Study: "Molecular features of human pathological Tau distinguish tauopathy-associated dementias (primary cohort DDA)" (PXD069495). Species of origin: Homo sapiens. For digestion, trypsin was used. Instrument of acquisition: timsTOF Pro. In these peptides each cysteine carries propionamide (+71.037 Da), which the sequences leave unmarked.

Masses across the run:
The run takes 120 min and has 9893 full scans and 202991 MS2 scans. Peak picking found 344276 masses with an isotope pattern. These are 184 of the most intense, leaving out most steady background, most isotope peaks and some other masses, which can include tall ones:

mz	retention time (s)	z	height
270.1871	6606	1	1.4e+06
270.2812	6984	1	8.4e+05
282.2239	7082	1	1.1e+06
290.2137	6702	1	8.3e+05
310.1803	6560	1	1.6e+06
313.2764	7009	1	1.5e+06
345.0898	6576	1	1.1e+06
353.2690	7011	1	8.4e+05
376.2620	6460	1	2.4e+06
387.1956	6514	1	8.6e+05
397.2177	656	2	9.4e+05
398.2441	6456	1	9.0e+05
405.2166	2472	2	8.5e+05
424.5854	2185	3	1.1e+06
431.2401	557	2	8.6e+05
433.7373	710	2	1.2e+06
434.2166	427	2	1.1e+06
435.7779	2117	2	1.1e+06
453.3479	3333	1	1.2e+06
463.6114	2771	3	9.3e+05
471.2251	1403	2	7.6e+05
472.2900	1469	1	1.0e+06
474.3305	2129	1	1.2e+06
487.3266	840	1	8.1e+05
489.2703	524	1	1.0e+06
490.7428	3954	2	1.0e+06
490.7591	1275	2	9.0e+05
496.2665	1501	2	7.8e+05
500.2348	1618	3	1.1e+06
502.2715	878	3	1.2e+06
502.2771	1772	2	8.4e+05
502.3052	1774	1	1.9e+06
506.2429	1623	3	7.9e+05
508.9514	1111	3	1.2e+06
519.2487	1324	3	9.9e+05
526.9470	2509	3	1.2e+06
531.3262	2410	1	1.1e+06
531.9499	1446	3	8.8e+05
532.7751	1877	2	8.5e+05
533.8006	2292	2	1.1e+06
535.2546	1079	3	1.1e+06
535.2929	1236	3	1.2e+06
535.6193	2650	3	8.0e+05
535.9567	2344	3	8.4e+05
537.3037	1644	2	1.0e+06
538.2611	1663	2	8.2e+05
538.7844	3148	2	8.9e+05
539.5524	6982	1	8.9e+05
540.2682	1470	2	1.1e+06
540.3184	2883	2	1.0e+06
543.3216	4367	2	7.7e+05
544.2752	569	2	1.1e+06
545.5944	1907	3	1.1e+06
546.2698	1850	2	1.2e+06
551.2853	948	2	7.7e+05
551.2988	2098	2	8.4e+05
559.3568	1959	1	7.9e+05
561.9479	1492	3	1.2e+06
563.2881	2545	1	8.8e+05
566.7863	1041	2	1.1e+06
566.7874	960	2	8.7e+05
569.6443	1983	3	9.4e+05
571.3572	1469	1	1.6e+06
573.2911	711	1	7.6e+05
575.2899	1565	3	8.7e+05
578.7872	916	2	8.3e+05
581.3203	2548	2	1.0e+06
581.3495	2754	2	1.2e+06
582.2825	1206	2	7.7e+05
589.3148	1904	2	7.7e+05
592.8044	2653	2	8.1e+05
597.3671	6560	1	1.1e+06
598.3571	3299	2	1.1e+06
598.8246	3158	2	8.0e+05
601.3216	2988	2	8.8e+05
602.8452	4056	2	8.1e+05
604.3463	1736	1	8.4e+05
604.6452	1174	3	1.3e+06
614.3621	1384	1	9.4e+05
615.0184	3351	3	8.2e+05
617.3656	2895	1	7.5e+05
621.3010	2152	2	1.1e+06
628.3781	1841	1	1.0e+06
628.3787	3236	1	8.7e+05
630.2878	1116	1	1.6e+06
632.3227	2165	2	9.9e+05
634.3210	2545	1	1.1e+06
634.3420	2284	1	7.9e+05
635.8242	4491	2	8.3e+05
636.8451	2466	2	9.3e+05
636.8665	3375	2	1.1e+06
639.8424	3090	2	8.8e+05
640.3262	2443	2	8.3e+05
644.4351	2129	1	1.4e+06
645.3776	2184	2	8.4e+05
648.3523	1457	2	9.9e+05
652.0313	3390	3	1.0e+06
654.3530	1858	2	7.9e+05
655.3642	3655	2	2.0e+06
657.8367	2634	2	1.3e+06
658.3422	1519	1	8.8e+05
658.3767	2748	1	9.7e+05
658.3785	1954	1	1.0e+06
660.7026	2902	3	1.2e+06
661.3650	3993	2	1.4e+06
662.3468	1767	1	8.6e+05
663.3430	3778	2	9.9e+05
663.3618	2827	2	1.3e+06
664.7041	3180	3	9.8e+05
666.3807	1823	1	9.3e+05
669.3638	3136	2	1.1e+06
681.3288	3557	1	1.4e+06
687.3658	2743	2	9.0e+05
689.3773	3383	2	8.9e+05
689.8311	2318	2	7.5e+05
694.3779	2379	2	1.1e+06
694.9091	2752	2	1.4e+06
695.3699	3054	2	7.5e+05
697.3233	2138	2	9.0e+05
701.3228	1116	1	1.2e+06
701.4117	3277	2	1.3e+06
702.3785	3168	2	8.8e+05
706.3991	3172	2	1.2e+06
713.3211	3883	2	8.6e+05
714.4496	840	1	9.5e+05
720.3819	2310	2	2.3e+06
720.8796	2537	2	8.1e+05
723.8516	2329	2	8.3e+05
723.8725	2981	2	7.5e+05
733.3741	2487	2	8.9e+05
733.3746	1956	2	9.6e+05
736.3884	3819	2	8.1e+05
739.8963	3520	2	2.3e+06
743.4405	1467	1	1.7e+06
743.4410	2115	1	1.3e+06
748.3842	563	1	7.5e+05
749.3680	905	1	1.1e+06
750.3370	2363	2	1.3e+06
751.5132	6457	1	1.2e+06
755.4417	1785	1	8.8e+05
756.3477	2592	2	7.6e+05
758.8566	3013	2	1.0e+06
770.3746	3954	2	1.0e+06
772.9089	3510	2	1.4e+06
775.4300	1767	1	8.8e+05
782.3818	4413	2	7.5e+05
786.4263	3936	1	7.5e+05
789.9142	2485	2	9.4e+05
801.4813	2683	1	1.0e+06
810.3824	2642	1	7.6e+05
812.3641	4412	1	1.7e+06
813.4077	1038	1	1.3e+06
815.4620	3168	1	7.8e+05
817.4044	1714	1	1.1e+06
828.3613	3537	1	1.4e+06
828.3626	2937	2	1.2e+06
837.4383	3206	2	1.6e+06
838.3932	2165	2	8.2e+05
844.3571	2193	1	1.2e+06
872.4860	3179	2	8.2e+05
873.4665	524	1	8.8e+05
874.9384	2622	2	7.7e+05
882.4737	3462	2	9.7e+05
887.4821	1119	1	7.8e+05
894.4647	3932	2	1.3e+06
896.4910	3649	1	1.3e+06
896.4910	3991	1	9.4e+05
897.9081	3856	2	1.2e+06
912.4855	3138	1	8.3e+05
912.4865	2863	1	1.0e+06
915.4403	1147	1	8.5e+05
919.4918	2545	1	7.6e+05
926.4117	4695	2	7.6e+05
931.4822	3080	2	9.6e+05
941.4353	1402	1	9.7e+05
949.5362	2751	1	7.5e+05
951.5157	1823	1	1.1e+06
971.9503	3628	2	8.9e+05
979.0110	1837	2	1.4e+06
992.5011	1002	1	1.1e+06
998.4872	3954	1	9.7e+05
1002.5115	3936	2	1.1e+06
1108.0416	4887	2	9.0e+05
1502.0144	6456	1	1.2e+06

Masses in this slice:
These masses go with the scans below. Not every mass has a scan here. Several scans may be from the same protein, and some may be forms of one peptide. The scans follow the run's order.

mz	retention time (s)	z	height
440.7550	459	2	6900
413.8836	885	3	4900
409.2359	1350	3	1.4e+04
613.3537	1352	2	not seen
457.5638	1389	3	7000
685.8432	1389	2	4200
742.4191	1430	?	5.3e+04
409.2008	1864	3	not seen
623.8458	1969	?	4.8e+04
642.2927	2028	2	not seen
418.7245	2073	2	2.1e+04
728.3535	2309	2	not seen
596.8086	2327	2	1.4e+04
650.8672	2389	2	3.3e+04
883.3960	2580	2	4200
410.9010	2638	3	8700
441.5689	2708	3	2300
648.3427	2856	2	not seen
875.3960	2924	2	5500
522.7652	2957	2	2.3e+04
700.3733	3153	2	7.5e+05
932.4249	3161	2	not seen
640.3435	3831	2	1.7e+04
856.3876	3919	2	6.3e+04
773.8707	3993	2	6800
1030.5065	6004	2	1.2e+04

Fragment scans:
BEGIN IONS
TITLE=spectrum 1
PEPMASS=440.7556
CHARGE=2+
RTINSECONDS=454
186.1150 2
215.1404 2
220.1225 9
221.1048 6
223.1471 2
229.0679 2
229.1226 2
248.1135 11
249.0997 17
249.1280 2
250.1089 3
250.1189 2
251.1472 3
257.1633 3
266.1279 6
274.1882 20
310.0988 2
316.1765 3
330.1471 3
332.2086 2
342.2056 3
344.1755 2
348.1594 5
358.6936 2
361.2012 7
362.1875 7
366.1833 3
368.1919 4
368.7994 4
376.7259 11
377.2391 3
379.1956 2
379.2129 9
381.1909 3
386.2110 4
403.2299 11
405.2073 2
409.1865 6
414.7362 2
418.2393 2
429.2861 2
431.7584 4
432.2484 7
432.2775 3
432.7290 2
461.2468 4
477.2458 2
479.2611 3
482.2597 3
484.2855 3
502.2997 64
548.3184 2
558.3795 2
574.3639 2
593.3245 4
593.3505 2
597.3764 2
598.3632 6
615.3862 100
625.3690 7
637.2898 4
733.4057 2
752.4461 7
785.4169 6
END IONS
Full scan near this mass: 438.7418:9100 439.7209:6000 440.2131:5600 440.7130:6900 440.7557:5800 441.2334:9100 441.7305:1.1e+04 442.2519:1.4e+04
Fragment matches: [(274.19, "y2 +VR"), (403.23, "y3 +E"), (502.30, "y4 +V"), (615.39, "y5 +L"), (752.45, "y6 +H"), (376.73, "y6 2+"), (266.13, "b2 +QH"), (379.21, "b3 +L"), (257.16, "y2-NH3"), (386.21, "y3-NH3"), (484.29, "y4-H2O"), (597.38, "y5-H2O"), (598.36, "y5-NH3"), (248.11, "b2-H2O"), (249.10, "b2-NH3"), (361.20, "b3-H2O"), (362.19, "b3-NH3"), (461.25, "b4-NH3"), (432.25, "parent-NH3 2+"), (342.21, "LVE internal"), (479.26, "HLVE internal")]
What it could be:
1. QHLVEVR | 99%
From: Cytoplasmic dynein 1 heavy chain 1 (DYNC1H1, Q14204)

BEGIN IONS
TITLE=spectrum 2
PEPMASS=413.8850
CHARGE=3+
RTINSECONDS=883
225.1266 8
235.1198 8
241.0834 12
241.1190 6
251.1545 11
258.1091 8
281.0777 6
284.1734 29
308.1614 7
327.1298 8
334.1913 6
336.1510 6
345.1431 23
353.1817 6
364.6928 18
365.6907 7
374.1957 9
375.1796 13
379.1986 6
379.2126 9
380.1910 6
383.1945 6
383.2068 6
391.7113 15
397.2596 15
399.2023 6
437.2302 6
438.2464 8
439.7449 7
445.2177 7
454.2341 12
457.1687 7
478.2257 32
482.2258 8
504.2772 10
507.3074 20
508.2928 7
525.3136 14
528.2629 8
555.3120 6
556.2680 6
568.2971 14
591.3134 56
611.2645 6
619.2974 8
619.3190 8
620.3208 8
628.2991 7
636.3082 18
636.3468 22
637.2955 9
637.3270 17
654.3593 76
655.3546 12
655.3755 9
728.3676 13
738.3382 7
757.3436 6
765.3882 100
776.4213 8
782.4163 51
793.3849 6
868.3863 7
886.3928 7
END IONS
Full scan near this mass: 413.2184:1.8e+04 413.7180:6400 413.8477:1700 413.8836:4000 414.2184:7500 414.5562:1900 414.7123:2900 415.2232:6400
Fragment matches: [(284.17, "y2 +HK"), (397.26, "y3 +L"), (525.31, "y4 +Q"), (654.36, "y5 +E"), (782.42, "y6 +Q"), (391.71, "y6 2+"), (345.14, "b3 +SQE"), (507.31, "y4-H2O"), (508.29, "y4-NH3"), (636.35, "y5-H2O"), (637.33, "y5-NH3"), (765.39, "y6-NH3"), (383.19, "y6-NH3 2+"), (439.74, "y7-NH3 2+"), (568.30, "y9-NH3 2+"), (327.13, "b3-H2O"), (620.32, "parent 2+"), (258.11, "QE internal"), (379.21, "QLH internal")]
What it could be:
1. SQEIQEQLHK | 99%
From: Cytoplasmic dynein 1 heavy chain 1 (DYNC1H1, Q14204)

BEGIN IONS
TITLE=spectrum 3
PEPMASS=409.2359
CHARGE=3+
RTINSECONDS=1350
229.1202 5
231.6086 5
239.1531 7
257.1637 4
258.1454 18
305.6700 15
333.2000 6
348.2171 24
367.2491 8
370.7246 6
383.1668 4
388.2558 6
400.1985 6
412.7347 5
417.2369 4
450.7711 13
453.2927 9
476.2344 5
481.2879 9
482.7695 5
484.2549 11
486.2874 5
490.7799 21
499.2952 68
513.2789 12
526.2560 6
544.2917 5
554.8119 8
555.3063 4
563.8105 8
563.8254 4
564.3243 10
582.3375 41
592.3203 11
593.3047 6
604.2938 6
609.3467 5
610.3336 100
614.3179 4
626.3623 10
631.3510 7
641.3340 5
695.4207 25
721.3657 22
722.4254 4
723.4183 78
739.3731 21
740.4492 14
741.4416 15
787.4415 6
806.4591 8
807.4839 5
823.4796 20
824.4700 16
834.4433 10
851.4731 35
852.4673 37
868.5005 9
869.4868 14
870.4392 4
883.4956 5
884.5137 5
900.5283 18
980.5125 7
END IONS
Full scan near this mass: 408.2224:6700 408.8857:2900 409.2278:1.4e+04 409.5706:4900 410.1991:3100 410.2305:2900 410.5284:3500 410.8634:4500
Fragment matches: [(388.26, "y3 +LQK"), (631.35, "y5 +NE"), (787.44, "y6 +R"), (900.53, "y7 +L"), (450.77, "y7 2+"), (499.30, "y8 2+ +P"), (333.20, "y8 3+"), (563.81, "y9 2+ +E"), (229.12, "b2 +VE"), (257.16, "y2-H2O"), (258.15, "y2-NH3"), (614.32, "y5-NH3"), (883.50, "y7-NH3"), (490.78, "y8-NH3 2+"), (554.81, "y9-H2O 2+"), (555.31, "y9-NH3 2+"), (367.25, "PLR internal"), (400.20, "RNE internal"), (481.29, "PLRN internal"), (513.28, "LRNE internal"), (610.33, "PLRNE internal"), (723.42, "PLRNEL internal")]
What it could be:
1. VEPLRNELQK | 99%
From: Cytoplasmic dynein 1 heavy chain 1 (DYNC1H1, Q14204)

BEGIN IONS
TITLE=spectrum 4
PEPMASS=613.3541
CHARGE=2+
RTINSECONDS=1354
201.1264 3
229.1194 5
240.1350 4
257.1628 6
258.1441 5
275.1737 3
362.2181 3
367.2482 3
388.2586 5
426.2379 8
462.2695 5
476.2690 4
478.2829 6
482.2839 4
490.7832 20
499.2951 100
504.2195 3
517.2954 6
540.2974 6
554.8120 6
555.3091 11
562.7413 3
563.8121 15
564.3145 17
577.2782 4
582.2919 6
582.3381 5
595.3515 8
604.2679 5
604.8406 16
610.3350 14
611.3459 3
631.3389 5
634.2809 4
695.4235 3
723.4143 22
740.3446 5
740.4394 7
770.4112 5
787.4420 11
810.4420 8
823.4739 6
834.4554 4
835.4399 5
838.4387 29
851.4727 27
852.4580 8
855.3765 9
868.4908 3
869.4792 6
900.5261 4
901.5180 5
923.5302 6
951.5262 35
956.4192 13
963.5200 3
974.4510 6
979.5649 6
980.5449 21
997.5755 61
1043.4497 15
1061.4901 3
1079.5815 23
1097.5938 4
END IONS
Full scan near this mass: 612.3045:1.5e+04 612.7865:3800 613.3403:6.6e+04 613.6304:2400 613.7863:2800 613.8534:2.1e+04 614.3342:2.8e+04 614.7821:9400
Same neutral mass as scan 3, in a different charge state and at about the same time. Shared peaks include that scan's b2, y3, y5, y6, y7, y8 2+ and y9 2+.
Fragment matches: [(275.17, "y2 +QK"), (388.26, "y3 +L"), (517.30, "y4 +E"), (631.34, "y5 +N"), (787.44, "y6 +R"), (900.53, "y7 +L"), (997.58, "y8 +P"), (499.30, "y8 2+"), (563.81, "y9 2+ +E"), (229.12, "b2 +VE"), (595.35, "b5 +PLR"), (838.44, "b7 +NE"), (951.53, "b8 +L"), (476.27, "b8 2+"), (1079.58, "b9 +Q"), (540.30, "b9 2+"), (257.16, "y2-H2O"), (258.14, "y2-NH3"), (770.41, "y6-NH3"), (979.56, "y8-H2O"), (980.54, "y8-NH3"), (490.78, "y8-NH3 2+"), (554.81, "y9-H2O 2+"), (555.31, "y9-NH3 2+"), (201.13, "a2"), (810.44, "a7"), (923.53, "a8"), (604.84, "parent-NH3 2+"), (367.25, "PLR internal"), (610.34, "PLRNE internal"), (723.41, "PLRNEL internal"), (564.31, "y9 2+ 13C")]
What it could be:
1. VEPLRNELQK | 99%
From: Cytoplasmic dynein 1 heavy chain 1 (DYNC1H1, Q14204)

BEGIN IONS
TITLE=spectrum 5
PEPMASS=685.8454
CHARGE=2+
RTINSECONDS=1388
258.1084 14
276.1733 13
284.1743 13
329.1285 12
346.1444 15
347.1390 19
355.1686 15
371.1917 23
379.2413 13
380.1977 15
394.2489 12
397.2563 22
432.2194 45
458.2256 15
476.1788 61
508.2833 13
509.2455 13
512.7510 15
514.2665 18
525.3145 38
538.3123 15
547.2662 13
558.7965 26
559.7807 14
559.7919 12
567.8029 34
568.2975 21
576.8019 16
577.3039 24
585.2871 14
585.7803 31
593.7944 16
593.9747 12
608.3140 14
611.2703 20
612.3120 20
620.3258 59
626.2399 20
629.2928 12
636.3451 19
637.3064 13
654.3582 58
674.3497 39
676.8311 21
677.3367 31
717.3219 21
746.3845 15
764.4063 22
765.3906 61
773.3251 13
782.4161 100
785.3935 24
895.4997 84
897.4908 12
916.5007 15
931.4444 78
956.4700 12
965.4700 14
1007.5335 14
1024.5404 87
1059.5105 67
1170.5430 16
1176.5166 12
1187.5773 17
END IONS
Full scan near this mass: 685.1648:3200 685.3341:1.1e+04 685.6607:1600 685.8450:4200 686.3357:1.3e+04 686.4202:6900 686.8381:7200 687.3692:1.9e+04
Compared with scan 2, this peptide measures about 131.04 Da heavier. Shared peaks include that scan's y2, y3, y4, y5 and y6. Moved by the same mass: that scan's b3 to 476.18 (b4 here).
Fragment matches: [(284.17, "y2 +HK"), (397.26, "y3 +L"), (525.31, "y4 +Q"), (654.36, "y5 +E"), (782.42, "y6 +Q"), (895.50, "y7 +I"), (1024.54, "y8 +E"), (576.80, "y9 2+ +Q"), (620.33, "y10 2+ +S"), (347.14, "b3 +MSQ"), (476.18, "b4 +E"), (717.32, "b6 +IQ"), (508.28, "y4-NH3"), (636.35, "y5-H2O"), (764.41, "y6-H2O"), (765.39, "y6-NH3"), (567.80, "y9-H2O 2+"), (568.30, "y9-NH3 2+"), (329.13, "b3-H2O"), (676.83, "parent-H2O 2+"), (258.11, "QE internal"), (371.19, "QEI internal"), (458.23, "SQEI internal"), (677.34, "parent-H2O 2+ 13C")]
What it could be:
1. MSQEIQEQLHK | 99%
From: Cytoplasmic dynein 1 heavy chain 1 (DYNC1H1, Q14204)

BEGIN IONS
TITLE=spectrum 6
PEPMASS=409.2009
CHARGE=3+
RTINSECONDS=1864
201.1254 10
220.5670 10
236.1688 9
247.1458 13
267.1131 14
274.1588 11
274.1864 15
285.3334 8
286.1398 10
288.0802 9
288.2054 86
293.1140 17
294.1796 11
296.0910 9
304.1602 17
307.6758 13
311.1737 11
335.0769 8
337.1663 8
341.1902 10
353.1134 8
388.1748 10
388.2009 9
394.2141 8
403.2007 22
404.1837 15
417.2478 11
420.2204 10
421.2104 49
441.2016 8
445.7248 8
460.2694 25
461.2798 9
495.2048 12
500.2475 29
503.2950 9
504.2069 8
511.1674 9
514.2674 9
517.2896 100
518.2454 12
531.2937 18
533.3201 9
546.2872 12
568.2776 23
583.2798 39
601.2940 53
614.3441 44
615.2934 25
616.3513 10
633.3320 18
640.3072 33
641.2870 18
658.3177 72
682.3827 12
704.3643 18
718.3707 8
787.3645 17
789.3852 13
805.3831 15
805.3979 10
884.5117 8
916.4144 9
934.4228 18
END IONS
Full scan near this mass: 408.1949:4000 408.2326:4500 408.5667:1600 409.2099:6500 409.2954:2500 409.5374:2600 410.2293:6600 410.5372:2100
Fragment matches: [(288.21, "y2 +LR"), (601.29, "y5 +ES[-18.0106]D"), (658.32, "y6 +G"), (805.38, "y7 +F"), (403.20, "y7 2+"), (934.42, "y8 +E"), (421.21, "b3 +KYE"), (568.28, "b4 +F"), (583.28, "y5-H2O"), (640.31, "y6-H2O"), (641.29, "y6-NH3"), (787.36, "y7-H2O"), (916.41, "y8-H2O"), (274.16, "b2-H2O"), (404.18, "b3-NH3"), (293.11, "YE internal")]
What it could be:
1. KYEFGES[-18.0106]DLR | 35%
2. KYEFGESD[-18.0106]LR | 30%
3. KYEFGE[-18.0106]SDLR | 25%
Positional isomers that this scan does not fully resolve.
From: Cytoplasmic dynein 1 heavy chain 1 (DYNC1H1, Q14204)

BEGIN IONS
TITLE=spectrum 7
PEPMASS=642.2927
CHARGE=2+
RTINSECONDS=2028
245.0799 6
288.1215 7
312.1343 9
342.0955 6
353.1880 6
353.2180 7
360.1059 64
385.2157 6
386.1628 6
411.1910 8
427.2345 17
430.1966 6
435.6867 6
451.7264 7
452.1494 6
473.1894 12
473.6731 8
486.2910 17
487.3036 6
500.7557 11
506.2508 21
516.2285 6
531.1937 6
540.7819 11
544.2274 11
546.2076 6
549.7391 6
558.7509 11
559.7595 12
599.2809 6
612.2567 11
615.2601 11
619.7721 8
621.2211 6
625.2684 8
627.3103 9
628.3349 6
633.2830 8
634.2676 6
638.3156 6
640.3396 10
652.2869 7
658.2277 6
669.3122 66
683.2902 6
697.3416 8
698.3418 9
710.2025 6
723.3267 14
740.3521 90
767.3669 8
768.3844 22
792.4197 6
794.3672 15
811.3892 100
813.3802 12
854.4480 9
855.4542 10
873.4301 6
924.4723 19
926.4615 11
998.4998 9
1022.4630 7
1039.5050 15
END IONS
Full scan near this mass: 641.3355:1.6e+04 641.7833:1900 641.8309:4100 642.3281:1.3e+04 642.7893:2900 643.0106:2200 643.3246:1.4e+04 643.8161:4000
Fragment matches: [(506.25, "y4"), (740.35, "y6 +YA"), (811.39, "y7 +A"), (924.47, "y8 +L"), (1039.51, "y9 +D"), (245.08, "b2 +ED"), (360.11, "b3 +D"), (473.19, "b4 +L"), (544.23, "b5 +A"), (723.33, "y6-NH3"), (794.37, "y7-NH3"), (1022.46, "y9-NH3"), (342.10, "b3-H2O"), (633.28, "parent-H2O 2+")]
What it could be:
1. EDDLAYAETEK | 90%
2. EDDLAAYETEK | 5%
Two adjacent residues could be the other way round.
From: Cytoplasmic dynein 1 heavy chain 1 (DYNC1H1, Q14204)

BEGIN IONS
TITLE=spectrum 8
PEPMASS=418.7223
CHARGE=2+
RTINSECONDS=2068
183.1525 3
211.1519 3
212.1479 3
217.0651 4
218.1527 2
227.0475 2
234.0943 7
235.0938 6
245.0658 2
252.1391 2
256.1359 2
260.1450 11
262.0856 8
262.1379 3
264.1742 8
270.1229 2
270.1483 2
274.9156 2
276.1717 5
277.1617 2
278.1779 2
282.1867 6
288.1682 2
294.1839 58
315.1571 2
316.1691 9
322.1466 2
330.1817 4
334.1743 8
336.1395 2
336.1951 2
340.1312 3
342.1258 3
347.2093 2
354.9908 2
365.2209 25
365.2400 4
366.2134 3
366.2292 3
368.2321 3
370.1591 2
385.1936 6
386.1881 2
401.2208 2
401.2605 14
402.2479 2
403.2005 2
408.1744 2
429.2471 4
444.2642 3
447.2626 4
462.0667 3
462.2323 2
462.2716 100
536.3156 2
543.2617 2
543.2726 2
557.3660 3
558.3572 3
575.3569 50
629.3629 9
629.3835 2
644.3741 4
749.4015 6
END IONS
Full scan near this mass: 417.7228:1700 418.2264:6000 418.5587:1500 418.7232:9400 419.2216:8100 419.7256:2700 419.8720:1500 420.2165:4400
Fragment matches: [(294.18, "y2 +FK"), (365.22, "y3 +A"), (462.27, "y4 +P"), (575.36, "y5 +L"), (749.40, "y6 +C"), (262.09, "b2 +SC"), (543.26, "b5 +LPA"), (276.17, "y2-H2O"), (347.21, "y3-H2O"), (444.26, "y4-H2O"), (234.09, "a2"), (316.17, "PAF internal"), (385.19, "CLP internal")]
What it could be:
1. SCLPAFK | 98%
From: Cytoplasmic dynein 1 heavy chain 1 (DYNC1H1, Q14204)

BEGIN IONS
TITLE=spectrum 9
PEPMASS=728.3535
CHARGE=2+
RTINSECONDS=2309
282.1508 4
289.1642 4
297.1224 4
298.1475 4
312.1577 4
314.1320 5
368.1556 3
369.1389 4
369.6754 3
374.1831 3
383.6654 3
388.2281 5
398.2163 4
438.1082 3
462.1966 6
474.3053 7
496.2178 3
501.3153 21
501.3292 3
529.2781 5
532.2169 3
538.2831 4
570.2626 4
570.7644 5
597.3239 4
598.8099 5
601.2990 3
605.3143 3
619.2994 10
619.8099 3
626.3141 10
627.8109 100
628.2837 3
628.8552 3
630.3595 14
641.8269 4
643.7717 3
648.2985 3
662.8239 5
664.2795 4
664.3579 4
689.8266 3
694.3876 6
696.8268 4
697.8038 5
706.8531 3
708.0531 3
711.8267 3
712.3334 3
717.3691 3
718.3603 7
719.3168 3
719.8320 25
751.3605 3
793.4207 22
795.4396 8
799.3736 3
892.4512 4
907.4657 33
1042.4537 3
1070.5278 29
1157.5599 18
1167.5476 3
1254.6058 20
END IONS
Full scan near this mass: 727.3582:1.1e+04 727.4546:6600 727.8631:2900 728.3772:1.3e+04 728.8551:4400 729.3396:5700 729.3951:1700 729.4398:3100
Fragment matches: [(289.16, "y2 +NR"), (388.23, "y3 +V"), (501.32, "y4 +I"), (630.36, "y5 +E"), (793.42, "y6 +Y"), (907.47, "y7 +N"), (1070.53, "y8 +Y"), (1157.56, "y9 +S"), (1254.61, "y10 +P"), (627.81, "y10 2+"), (619.30, "y10-NH3 2+"), (368.16, "b4-H2O"), (369.14, "b4-NH3"), (719.83, "parent-NH3 2+"), (462.20, "NPSY internal")]
What it could be:
1. SNPSYNYEIVNR | 99%
From: Cytoplasmic dynein 1 heavy chain 1 (DYNC1H1, Q14204)

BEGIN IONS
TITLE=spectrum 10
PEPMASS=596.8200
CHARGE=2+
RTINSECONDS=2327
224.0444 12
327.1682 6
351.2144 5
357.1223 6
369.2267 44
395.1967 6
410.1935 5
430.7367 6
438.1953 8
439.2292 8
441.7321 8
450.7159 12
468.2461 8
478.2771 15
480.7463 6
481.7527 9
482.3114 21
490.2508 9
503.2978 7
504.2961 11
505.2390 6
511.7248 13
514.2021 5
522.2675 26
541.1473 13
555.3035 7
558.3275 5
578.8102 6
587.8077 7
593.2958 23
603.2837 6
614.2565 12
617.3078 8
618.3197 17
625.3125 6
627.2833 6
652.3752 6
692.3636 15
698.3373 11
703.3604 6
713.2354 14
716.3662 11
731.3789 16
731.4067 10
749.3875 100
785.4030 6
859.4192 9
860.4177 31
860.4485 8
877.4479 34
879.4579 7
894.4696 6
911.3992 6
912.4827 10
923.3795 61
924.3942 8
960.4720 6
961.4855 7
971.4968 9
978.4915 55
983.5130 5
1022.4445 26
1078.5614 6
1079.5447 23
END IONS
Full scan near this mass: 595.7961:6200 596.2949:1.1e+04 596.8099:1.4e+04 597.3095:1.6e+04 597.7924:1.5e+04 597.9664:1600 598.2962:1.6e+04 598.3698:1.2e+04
Fragment matches: [(478.28, "y4"), (593.30, "y5 +D"), (692.36, "y6 +V"), (749.39, "y7 +G"), (877.45, "y8 +Q"), (439.23, "y8 2+"), (978.49, "y9 +T"), (1079.54, "y10 +T"), (731.38, "y7-H2O"), (859.42, "y8-H2O"), (860.42, "y8-NH3"), (960.47, "y9-H2O"), (480.75, "y9-H2O 2+"), (698.34, "b7-NH3"), (587.81, "parent-H2O 2+")]
What it could be:
1. LTTQGVDMISK | 99%
From: Cytoplasmic dynein 1 heavy chain 1 (DYNC1H1, Q14204)

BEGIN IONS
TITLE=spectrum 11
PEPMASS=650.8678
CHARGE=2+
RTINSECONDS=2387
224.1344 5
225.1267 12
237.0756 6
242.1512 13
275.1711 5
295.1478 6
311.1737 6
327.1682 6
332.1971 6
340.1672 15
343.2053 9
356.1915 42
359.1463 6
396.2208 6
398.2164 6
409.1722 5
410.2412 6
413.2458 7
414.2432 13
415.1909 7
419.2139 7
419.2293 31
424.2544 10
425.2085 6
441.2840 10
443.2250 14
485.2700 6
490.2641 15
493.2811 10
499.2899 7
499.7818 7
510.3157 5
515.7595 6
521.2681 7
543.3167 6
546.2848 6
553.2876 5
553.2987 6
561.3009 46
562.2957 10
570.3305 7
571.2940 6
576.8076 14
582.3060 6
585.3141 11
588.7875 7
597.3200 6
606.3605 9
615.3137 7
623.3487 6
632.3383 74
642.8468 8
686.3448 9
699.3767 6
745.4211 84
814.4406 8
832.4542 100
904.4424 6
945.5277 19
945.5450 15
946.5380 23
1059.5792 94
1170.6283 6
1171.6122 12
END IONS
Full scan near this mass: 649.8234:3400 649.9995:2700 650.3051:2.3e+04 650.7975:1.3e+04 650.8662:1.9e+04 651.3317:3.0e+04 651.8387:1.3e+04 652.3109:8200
Fragment matches: [(275.17, "y3 +GAK"), (332.20, "y4 +G"), (419.23, "y5 +S"), (490.26, "y6 +A"), (561.30, "y7 +A"), (632.34, "y8 +A"), (745.42, "y9 +L"), (832.45, "y10 +S"), (945.55, "y11 +I"), (1059.58, "y12 +N"), (242.15, "b2 +LQ"), (356.19, "b3 +N"), (615.31, "y8-NH3"), (814.44, "y10-H2O"), (1170.63, "y13-NH3"), (585.31, "y13-H2O 2+"), (225.13, "b2-NH3"), (443.23, "QNIS internal")]
What it could be:
1. LQNISLAAASGGAK | 99%
From: Cytoplasmic dynein 1 heavy chain 1 (DYNC1H1, Q14204)

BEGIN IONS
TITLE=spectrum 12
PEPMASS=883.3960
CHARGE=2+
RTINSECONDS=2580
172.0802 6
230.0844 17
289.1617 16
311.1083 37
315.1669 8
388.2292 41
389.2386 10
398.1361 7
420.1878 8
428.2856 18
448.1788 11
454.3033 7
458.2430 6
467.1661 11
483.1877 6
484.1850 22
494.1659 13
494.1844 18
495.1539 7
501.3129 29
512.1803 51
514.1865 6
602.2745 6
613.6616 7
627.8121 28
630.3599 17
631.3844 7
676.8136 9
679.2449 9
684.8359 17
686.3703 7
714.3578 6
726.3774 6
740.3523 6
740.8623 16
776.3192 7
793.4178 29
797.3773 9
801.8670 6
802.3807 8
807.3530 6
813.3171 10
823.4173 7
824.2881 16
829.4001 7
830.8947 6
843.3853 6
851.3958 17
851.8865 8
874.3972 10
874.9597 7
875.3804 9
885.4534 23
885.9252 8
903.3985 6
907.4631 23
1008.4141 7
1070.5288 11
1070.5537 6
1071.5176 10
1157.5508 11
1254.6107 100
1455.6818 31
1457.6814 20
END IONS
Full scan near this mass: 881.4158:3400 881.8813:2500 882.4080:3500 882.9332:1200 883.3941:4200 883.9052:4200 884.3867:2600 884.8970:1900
Relative to scan 9, the neutral mass is about 310.08 Da heavier. The peaks in common include scan 9's y4, y5, y6, y7, y8, y9, y10 and y10 2+.
Fragment matches: [(289.16, "y2 +NR"), (388.23, "y3 +V"), (501.31, "y4 +I"), (630.36, "y5 +E"), (793.42, "y6 +Y"), (907.46, "y7 +N"), (1070.53, "y8 +Y"), (1157.55, "y9 +S"), (1254.61, "y10 +P"), (627.81, "y10 2+"), (684.84, "y11 2+ +N"), (1455.68, "y12 +S"), (801.87, "y13 2+ +M[+15.9949]"), (311.11, "b2 +YM[+15.9949]"), (398.14, "b3 +S"), (512.18, "b4 +N"), (448.18, "b4-CH4SO"), (494.17, "b4-H2O"), (495.15, "b4-NH3"), (679.24, "b6-NH3"), (484.19, "a4"), (851.40, "parent-CH4SO 2+"), (874.40, "parent-H2O 2+")]
What it could be:
1. YM[+15.9949]SNPSYNYEIVNR | 99%
From: Cytoplasmic dynein 1 heavy chain 1 (DYNC1H1, Q14204)

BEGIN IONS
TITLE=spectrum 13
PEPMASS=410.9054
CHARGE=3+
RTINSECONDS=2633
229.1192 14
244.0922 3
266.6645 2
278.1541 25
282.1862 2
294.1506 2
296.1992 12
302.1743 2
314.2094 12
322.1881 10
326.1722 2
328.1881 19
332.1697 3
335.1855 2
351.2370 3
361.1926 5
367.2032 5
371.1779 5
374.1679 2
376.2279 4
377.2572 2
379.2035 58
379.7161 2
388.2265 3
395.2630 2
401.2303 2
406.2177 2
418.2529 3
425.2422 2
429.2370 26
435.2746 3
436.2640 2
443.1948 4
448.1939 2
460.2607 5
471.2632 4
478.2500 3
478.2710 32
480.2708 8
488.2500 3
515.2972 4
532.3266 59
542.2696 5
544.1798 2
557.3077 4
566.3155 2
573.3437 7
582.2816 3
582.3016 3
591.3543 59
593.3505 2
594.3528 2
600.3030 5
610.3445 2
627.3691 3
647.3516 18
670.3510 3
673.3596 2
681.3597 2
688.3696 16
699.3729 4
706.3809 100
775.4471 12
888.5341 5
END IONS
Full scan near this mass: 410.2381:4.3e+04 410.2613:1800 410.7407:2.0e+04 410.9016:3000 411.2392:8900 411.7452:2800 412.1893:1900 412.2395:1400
Fragment matches: [(322.19, "y2 +FR"), (435.27, "y3 +L"), (532.33, "y4 +P"), (266.66, "y4 2+"), (647.35, "y5 +D"), (775.45, "y6 +K"), (388.23, "y6 2+"), (888.53, "y7 +I"), (566.32, "y9 2+ +EN"), (229.12, "b2 +VE"), (699.37, "b6"), (418.25, "y3-NH3"), (515.30, "y4-NH3"), (379.72, "y6-NH3 2+"), (436.26, "y7-NH3 2+"), (557.31, "y9-H2O 2+"), (681.36, "b6-H2O"), (326.17, "DPL internal")]
What it could be:
1. VENIKDPLFR | 99%
From: Cytoplasmic dynein 1 heavy chain 1 (DYNC1H1, Q14204)

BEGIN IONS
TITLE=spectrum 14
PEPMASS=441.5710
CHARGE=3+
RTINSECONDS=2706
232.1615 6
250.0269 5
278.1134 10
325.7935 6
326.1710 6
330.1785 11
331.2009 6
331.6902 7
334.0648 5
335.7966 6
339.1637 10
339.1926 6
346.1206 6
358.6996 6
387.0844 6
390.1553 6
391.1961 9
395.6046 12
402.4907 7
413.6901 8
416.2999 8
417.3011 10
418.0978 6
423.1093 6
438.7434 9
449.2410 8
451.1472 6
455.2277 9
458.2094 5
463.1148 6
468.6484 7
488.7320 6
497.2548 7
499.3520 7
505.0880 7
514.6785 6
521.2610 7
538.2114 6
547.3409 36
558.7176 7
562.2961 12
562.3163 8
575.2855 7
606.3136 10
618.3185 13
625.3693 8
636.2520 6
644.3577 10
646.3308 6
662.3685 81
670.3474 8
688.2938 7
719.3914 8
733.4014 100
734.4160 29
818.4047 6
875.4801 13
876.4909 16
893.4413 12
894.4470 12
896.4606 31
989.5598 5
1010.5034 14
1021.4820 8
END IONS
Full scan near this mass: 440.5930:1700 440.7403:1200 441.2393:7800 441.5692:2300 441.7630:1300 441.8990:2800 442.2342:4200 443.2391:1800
Fragment matches: [(416.30, "y3 +LKR"), (547.34, "y4 +M"), (662.37, "y5 +D"), (331.69, "y5 2+"), (733.40, "y6 +A"), (896.46, "y7 +Y"), (1010.50, "y8 +N"), (562.30, "y9 2+ +L"), (644.36, "y5-H2O"), (278.11, "NY internal"), (391.20, "LNY internal")]
What it could be:
1. AQLNYADMLKR | 99%
From: Cytoplasmic dynein 1 heavy chain 1 (DYNC1H1, Q14204)

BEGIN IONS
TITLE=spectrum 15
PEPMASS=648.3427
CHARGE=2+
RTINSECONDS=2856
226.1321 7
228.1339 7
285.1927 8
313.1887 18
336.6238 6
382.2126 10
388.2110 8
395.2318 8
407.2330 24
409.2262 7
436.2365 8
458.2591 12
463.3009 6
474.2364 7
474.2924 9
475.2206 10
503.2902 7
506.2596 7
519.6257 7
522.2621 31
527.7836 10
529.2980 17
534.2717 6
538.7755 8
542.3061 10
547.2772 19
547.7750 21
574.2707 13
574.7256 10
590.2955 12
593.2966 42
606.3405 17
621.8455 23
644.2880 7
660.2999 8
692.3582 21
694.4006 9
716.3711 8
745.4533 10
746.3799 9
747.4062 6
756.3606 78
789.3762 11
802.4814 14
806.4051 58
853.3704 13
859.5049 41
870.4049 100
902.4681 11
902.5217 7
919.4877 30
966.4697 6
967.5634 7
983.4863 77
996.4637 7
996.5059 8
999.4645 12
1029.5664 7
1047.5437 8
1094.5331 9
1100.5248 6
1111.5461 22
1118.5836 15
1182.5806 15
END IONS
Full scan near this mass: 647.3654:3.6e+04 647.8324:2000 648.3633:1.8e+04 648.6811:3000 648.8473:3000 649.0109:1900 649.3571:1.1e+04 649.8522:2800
Fragment matches: [(407.23, "y3 +M[+15.9949]LK"), (522.26, "y4 +D"), (593.30, "y5 +A"), (756.36, "y6 +Y"), (870.40, "y7 +N"), (983.49, "y8 +L"), (1111.55, "y9 +Q"), (1182.58, "y10 +A"), (313.19, "b3 +IAQ"), (458.26, "y4-CH4SO"), (529.30, "y5-CH4SO"), (692.36, "y6-CH4SO"), (806.41, "y7-CH4SO"), (853.37, "y7-NH3"), (919.49, "y8-CH4SO"), (966.47, "y8-NH3"), (1047.54, "y9-CH4SO"), (547.28, "y9-H2O 2+"), (1118.58, "y10-CH4SO"), (285.19, "a3"), (228.13, "LN internal"), (547.78, "y9-H2O 2+ 13C")]
What it could be:
1. IAQLNYADM[+15.9949]LK | 99%
From: Cytoplasmic dynein 1 heavy chain 1 (DYNC1H1, Q14204)

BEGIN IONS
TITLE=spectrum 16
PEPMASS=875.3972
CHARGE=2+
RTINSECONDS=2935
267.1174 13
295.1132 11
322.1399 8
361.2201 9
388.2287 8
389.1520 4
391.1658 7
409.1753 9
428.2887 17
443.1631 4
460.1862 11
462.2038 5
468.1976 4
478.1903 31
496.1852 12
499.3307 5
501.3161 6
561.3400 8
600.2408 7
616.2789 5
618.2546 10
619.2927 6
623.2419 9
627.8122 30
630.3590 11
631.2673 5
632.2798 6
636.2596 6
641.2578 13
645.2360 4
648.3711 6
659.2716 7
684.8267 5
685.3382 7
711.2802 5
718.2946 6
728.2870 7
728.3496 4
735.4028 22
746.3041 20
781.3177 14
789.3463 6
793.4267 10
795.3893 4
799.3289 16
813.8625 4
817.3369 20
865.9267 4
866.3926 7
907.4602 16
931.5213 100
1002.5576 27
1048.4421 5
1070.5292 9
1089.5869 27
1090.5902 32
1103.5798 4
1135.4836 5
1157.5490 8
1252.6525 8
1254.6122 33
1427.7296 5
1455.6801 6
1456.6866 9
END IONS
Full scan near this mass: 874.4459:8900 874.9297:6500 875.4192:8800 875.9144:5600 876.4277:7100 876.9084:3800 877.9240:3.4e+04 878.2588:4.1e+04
Against scan 12, this peptide measures about 16.00 Da lighter. The peaks in common include scan 12's y6, y7, y8, y9, y10, y10 2+, y11 2+ and y12. Moved by the same mass: scan 12's b2 to 295.11, b4 to 496.19.
Fragment matches: [(388.23, "y3 +VNR"), (501.32, "y4 +I"), (630.36, "y5 +E"), (793.43, "y6 +Y"), (907.46, "y7 +N"), (1070.53, "y8 +Y"), (1157.55, "y9 +S"), (1254.61, "y10 +P"), (627.81, "y10 2+"), (684.83, "y11 2+ +N"), (1455.68, "y12 +S"), (728.35, "y12 2+"), (295.11, "b2 +YM"), (496.19, "b4 +SN"), (619.29, "y10-NH3 2+"), (267.12, "a2"), (866.39, "parent-H2O 2+"), (1456.69, "y12 13C")]
What it could be:
1. YMSNPSYNYEIVNR | 99%
From: Cytoplasmic dynein 1 heavy chain 1 (DYNC1H1, Q14204)

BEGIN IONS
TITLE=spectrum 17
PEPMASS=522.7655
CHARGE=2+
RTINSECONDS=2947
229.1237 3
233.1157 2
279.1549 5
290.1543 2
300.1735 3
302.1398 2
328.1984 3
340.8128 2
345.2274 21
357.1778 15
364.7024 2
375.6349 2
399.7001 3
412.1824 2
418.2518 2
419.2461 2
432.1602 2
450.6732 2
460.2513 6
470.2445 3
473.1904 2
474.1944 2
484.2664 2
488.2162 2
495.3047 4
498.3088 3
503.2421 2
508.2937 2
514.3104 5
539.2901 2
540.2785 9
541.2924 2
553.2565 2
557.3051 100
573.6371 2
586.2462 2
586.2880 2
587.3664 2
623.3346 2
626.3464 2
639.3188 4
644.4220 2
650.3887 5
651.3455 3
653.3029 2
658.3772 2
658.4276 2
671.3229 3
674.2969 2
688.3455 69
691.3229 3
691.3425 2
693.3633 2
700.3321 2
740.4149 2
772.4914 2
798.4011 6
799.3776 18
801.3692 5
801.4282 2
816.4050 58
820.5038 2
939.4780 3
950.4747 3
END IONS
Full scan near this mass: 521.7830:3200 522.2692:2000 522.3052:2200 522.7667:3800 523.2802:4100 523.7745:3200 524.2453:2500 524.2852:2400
Fragment matches: [(345.23, "y3 +GIR"), (460.25, "y4 +D"), (557.31, "y5 +P"), (279.15, "y5 2+"), (688.35, "y6 +M"), (816.41, "y7 +Q"), (357.18, "b3 +DIQ"), (488.22, "b4 +M"), (328.20, "y3-NH3"), (539.29, "y5-H2O"), (540.28, "y5-NH3"), (671.32, "y6-NH3"), (798.40, "y7-H2O"), (799.38, "y7-NH3"), (399.70, "y7-H2O 2+"), (470.24, "IQMP internal")]
What it could be:
1. DIQMPDGIR | 99%
From: Cytoplasmic dynein 1 heavy chain 1 (DYNC1H1, Q14204)

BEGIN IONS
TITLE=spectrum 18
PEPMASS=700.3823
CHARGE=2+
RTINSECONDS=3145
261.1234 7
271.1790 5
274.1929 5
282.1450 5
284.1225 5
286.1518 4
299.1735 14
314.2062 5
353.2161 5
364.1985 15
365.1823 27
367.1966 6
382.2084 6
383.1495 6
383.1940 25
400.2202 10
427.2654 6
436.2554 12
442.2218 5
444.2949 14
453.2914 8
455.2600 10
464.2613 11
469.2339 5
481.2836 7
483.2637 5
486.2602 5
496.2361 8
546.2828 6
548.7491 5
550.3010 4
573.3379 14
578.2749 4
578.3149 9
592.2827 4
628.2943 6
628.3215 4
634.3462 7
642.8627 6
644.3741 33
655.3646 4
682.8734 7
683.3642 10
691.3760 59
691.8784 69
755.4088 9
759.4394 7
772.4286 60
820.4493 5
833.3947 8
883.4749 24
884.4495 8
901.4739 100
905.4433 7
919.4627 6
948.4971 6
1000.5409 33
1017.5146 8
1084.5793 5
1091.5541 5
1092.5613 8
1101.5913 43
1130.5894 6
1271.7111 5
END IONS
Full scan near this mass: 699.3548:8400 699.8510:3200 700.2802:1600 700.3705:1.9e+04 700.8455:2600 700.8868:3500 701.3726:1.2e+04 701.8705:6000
Fragment matches: [(444.29, "y4"), (573.34, "y5 +E"), (644.37, "y6 +A"), (772.43, "y7 +Q"), (901.47, "y8 +E"), (1000.54, "y9 +V"), (1101.59, "y10 +T"), (1271.71, "y12 +GL"), (299.17, "b3 +QGL"), (400.22, "b4 +T"), (427.27, "y4-NH3"), (755.41, "y7-NH3"), (883.47, "y8-H2O"), (884.45, "y8-NH3"), (1084.58, "y10-NH3"), (282.15, "b3-NH3"), (382.21, "b4-H2O"), (383.19, "b4-NH3"), (481.28, "b5-H2O"), (271.18, "a3"), (691.38, "parent-H2O 2+"), (691.88, "parent-NH3 2+"), (314.21, "LTV internal")]
What it could be:
1. QGLTVEQAEAVVR | 99%
From: Cytoplasmic dynein 1 heavy chain 1 (DYNC1H1, Q14204)

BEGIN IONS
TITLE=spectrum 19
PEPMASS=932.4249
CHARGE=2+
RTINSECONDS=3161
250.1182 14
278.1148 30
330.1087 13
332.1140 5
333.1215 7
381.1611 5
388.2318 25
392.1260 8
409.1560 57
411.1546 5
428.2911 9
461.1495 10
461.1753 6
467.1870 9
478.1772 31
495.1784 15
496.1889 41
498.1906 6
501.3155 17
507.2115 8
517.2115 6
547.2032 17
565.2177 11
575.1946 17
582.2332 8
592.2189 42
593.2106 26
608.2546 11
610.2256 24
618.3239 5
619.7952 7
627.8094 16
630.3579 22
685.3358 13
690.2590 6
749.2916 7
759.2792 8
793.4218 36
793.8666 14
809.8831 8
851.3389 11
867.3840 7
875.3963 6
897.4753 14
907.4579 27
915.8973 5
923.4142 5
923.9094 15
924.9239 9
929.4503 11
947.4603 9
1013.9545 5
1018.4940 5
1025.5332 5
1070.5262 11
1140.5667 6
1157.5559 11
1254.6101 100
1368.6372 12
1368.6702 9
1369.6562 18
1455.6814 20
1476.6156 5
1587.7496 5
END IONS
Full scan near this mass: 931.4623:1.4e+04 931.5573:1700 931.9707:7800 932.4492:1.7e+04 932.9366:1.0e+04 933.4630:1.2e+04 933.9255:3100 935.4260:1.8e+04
Compared with scan 16, this peptide measures about 114.06 Da heavier. Shared peaks include scan 16's y5, y6, y7, y8, y9, y10, y10 2+ and y12. Shifted by that mass: that scan's b4 to 610.23 (b5 here).
Fragment matches: [(388.23, "y3 +VNR"), (501.32, "y4 +I"), (630.36, "y5 +E"), (793.42, "y6 +Y"), (907.46, "y7 +N"), (1070.53, "y8 +Y"), (1157.56, "y9 +S"), (1254.61, "y10 +P"), (627.81, "y10 2+"), (1368.67, "y11 +N"), (1455.68, "y12 +S"), (793.87, "y13 2+ +M"), (875.40, "y14 2+ +Y"), (278.11, "b2 +NY"), (409.16, "b3 +M"), (496.19, "b4 +S"), (610.23, "b5 +N"), (1476.62, "b12"), (392.13, "b3-NH3"), (478.18, "b4-H2O"), (592.22, "b5-H2O"), (593.21, "b5-NH3"), (690.26, "b6-NH3"), (250.12, "a2"), (381.16, "a3"), (582.23, "a5"), (923.41, "parent-H2O 2+"), (923.91, "parent-NH3 2+"), (333.12, "MSN internal")]
What it could be:
1. NYMSNPSYNYEIVNR | 99%
From: Cytoplasmic dynein 1 heavy chain 1 (DYNC1H1, Q14204)

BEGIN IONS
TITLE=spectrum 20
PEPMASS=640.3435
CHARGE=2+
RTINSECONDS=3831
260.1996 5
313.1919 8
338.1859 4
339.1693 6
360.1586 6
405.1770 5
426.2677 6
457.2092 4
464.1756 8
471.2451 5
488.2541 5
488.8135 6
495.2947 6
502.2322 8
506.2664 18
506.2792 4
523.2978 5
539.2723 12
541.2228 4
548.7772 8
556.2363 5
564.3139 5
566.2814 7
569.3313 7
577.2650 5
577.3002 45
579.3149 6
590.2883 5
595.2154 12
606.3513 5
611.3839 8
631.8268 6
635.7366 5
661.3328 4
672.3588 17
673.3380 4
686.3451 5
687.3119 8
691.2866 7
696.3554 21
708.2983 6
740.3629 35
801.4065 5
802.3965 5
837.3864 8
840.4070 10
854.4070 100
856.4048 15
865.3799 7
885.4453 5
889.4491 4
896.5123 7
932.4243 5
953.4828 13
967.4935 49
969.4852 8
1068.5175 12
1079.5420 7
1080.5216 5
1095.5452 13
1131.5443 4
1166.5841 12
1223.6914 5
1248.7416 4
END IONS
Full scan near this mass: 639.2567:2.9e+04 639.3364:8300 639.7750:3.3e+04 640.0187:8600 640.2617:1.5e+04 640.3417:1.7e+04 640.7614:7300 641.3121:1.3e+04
Compared with scan 15, this peptide measures about 16.00 Da lighter. Shared peaks include that scan's b3. Shifted by that mass: that scan's y4 to 506.27, y5 to 577.30, y6 to 740.36, y7 to 854.41, y8 to 967.49.
Fragment matches: [(260.20, "y2 +LK"), (506.27, "y4 +DM"), (577.30, "y5 +A"), (740.36, "y6 +Y"), (854.41, "y7 +N"), (967.49, "y8 +L"), (1095.55, "y9 +Q"), (1166.58, "y10 +A"), (313.19, "b3 +IAQ"), (426.27, "b4 +L"), (889.45, "b8"), (488.25, "y4-H2O"), (837.39, "y7-NH3"), (539.27, "y9-H2O 2+"), (523.30, "b5-NH3"), (686.35, "b6-NH3"), (631.83, "parent-NH3 2+"), (360.16, "DML internal"), (464.18, "NYAD internal")]
What it could be:
1. IAQLNYADMLK | 99%
From: Cytoplasmic dynein 1 heavy chain 1 (DYNC1H1, Q14204)

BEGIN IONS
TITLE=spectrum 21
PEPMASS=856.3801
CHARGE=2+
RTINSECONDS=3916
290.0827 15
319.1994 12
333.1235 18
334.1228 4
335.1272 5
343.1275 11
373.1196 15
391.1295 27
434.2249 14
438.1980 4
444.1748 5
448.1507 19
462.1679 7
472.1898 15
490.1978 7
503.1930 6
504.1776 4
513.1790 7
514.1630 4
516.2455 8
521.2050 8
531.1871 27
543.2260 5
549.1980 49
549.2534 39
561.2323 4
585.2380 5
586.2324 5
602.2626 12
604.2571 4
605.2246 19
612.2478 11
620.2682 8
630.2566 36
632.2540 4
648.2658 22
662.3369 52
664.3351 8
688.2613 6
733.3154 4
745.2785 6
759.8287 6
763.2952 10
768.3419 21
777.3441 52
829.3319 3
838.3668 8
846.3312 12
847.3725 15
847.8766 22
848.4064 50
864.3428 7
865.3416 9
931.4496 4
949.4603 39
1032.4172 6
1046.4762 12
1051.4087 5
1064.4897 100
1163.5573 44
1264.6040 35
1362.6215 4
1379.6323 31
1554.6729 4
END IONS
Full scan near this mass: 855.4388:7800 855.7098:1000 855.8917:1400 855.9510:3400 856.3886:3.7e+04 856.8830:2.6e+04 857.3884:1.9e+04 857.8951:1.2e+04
Fragment matches: [(319.20, "y3 +TAK"), (434.22, "y4 +D"), (549.25, "y5 +D"), (662.34, "y6 +L"), (949.46, "y8 +TW"), (1064.49, "y9 +D"), (1163.56, "y10 +V"), (1264.60, "y11 +T"), (1379.63, "y12 +D"), (777.34, "y13 2+ +C"), (333.12, "b3 +SAC"), (448.15, "b4 +D"), (549.20, "b5 +T"), (648.27, "b6 +V"), (763.30, "b7 +D"), (864.34, "b8 +T"), (931.45, "y8-H2O"), (1046.48, "y9-H2O"), (768.34, "y13-H2O 2+"), (531.19, "b5-H2O"), (630.26, "b6-H2O"), (745.28, "b7-H2O"), (846.33, "b8-H2O"), (1032.42, "b9-H2O"), (521.21, "a5"), (620.27, "a6"), (847.37, "parent-H2O 2+"), (290.08, "CD internal"), (373.12, "CDT-H2O internal"), (391.13, "CDT internal"), (462.17, "ACDT internal"), (490.20, "CDTV internal"), (516.25, "DTWL internal"), (847.88, "parent-H2O 2+ 13C")]
What it could be:
1. SACDTVDTWLDDTAK | 99%
From: Cytoplasmic dynein 1 heavy chain 1 (DYNC1H1, Q14204)

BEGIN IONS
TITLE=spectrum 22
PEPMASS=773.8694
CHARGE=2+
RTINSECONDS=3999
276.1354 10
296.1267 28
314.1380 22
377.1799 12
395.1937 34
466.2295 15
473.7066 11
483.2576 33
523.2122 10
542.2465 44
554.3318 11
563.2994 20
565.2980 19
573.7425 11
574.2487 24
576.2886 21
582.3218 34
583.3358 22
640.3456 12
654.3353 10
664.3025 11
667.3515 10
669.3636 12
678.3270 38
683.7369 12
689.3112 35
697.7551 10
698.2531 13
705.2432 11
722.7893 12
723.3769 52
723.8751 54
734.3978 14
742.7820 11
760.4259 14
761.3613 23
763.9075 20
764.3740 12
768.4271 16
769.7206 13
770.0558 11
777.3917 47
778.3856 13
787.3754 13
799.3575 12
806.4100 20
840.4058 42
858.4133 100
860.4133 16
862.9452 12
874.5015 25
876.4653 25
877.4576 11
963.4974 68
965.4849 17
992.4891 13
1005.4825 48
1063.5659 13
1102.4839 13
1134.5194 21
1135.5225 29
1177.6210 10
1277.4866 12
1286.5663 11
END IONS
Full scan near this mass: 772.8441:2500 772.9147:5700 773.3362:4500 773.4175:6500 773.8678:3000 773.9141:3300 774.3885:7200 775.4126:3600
Fragment matches: [(664.30, "y5"), (761.36, "y6 +P"), (858.41, "y7 +P"), (1005.48, "y8 +F"), (1134.52, "y9 +E"), (314.14, "b3 +DPT"), (542.25, "b5 +VE"), (689.31, "b6 +F"), (840.41, "y7-H2O"), (296.13, "b3-H2O"), (395.19, "b4-H2O"), (1135.52, "y9 13C")]
What it could be:
1. DPTVEFPPDLCSR | 99%
From: Cytoplasmic dynein 1 heavy chain 1 (DYNC1H1, Q14204)
Probable second peptide in the scan: VPTANVSVVDLTCR, charge 2, m/z 772.91; its peaks: b5 483.26, y4 563.30, b6 582.32, y5 678.33, b8 768.43, y6 777.39, y7 876.47, y8 963.50

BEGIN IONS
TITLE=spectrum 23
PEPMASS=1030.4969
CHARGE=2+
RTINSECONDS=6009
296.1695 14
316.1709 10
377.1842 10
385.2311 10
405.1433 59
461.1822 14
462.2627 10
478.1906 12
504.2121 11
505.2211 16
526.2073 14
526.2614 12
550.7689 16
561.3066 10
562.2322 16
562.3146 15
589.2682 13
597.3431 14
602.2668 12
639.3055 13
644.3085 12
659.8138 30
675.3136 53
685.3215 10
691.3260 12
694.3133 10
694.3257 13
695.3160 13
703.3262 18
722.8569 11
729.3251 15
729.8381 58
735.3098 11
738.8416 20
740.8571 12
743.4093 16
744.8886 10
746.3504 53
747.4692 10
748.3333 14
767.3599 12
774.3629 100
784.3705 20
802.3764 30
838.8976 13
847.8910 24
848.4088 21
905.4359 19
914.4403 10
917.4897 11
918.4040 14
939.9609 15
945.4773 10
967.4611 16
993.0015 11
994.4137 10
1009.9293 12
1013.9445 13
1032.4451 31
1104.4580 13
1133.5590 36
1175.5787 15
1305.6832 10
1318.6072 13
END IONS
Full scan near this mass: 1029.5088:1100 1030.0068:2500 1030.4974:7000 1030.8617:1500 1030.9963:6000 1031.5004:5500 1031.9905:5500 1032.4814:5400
Fragment matches: [(461.18, "b4"), (562.23, "b5 +T"), (675.31, "b6 +I"), (746.35, "b7 +A"), (918.40, "b9 +GD"), (1318.61, "b12 +CLL"), (729.33, "b7-NH3")]
What it could be:
1. NQMSTIAGDCLLSAAFIAY | 90%
From: Cytoplasmic dynein 1 heavy chain 1 (DYNC1H1, Q14204)

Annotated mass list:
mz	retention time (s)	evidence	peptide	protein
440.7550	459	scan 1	QHLVEVR	DYNC1H1
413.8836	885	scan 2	SQEIQEQLHK	DYNC1H1
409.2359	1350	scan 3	VEPLRNELQK	DYNC1H1
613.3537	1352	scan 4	VEPLRNELQK	DYNC1H1
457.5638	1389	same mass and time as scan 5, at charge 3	MSQEIQEQLHK	DYNC1H1
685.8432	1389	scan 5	MSQEIQEQLHK	DYNC1H1
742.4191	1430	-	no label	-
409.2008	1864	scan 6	KYEFGES[-18.0106]DLR (site uncertain)	DYNC1H1
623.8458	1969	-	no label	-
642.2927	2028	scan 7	EDDLAYAETEK	DYNC1H1
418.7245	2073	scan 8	SCLPAFK	DYNC1H1
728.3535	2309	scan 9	SNPSYNYEIVNR	DYNC1H1
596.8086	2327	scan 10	LTTQGVDMISK	DYNC1H1
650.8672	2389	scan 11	LQNISLAAASGGAK	DYNC1H1
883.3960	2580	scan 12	YM[+15.9949]SNPSYNYEIVNR	DYNC1H1
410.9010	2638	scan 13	VENIKDPLFR	DYNC1H1
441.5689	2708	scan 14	AQLNYADMLKR	DYNC1H1
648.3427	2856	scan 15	IAQLNYADM[+15.9949]LK	DYNC1H1
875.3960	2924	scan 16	YMSNPSYNYEIVNR	DYNC1H1
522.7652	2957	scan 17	DIQMPDGIR	DYNC1H1
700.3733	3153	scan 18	QGLTVEQAEAVVR	DYNC1H1
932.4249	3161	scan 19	NYMSNPSYNYEIVNR	DYNC1H1
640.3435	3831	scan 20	IAQLNYADMLK	DYNC1H1
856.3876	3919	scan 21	SACDTVDTWLDDTAK	DYNC1H1
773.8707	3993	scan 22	DPTVEFPPDLCSR	DYNC1H1
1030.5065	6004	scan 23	NQMSTIAGDCLLSAAFIAY	DYNC1H1

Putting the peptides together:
- Scans 1, 2, 3, 4, 5, 6, 7, 8, 9, 10, 11, 12, 13, 14, 15, 16, 17, 18, 19, 20, 21, 22 and 23: 20 peptides of Cytoplasmic dynein 1 heavy chain 1 (DYNC1H1, Q14204). These scans cover residues 3256-3266, 3302-3308, 3370-3384, 3397-3418, 3498-3516, 3683-3695, 3925-3937, 3939-3945, 4204-4228, 4293-4301, 4332-4342, 4352-4362, 4402-4411 and 4489-4502 of its 4646 residues.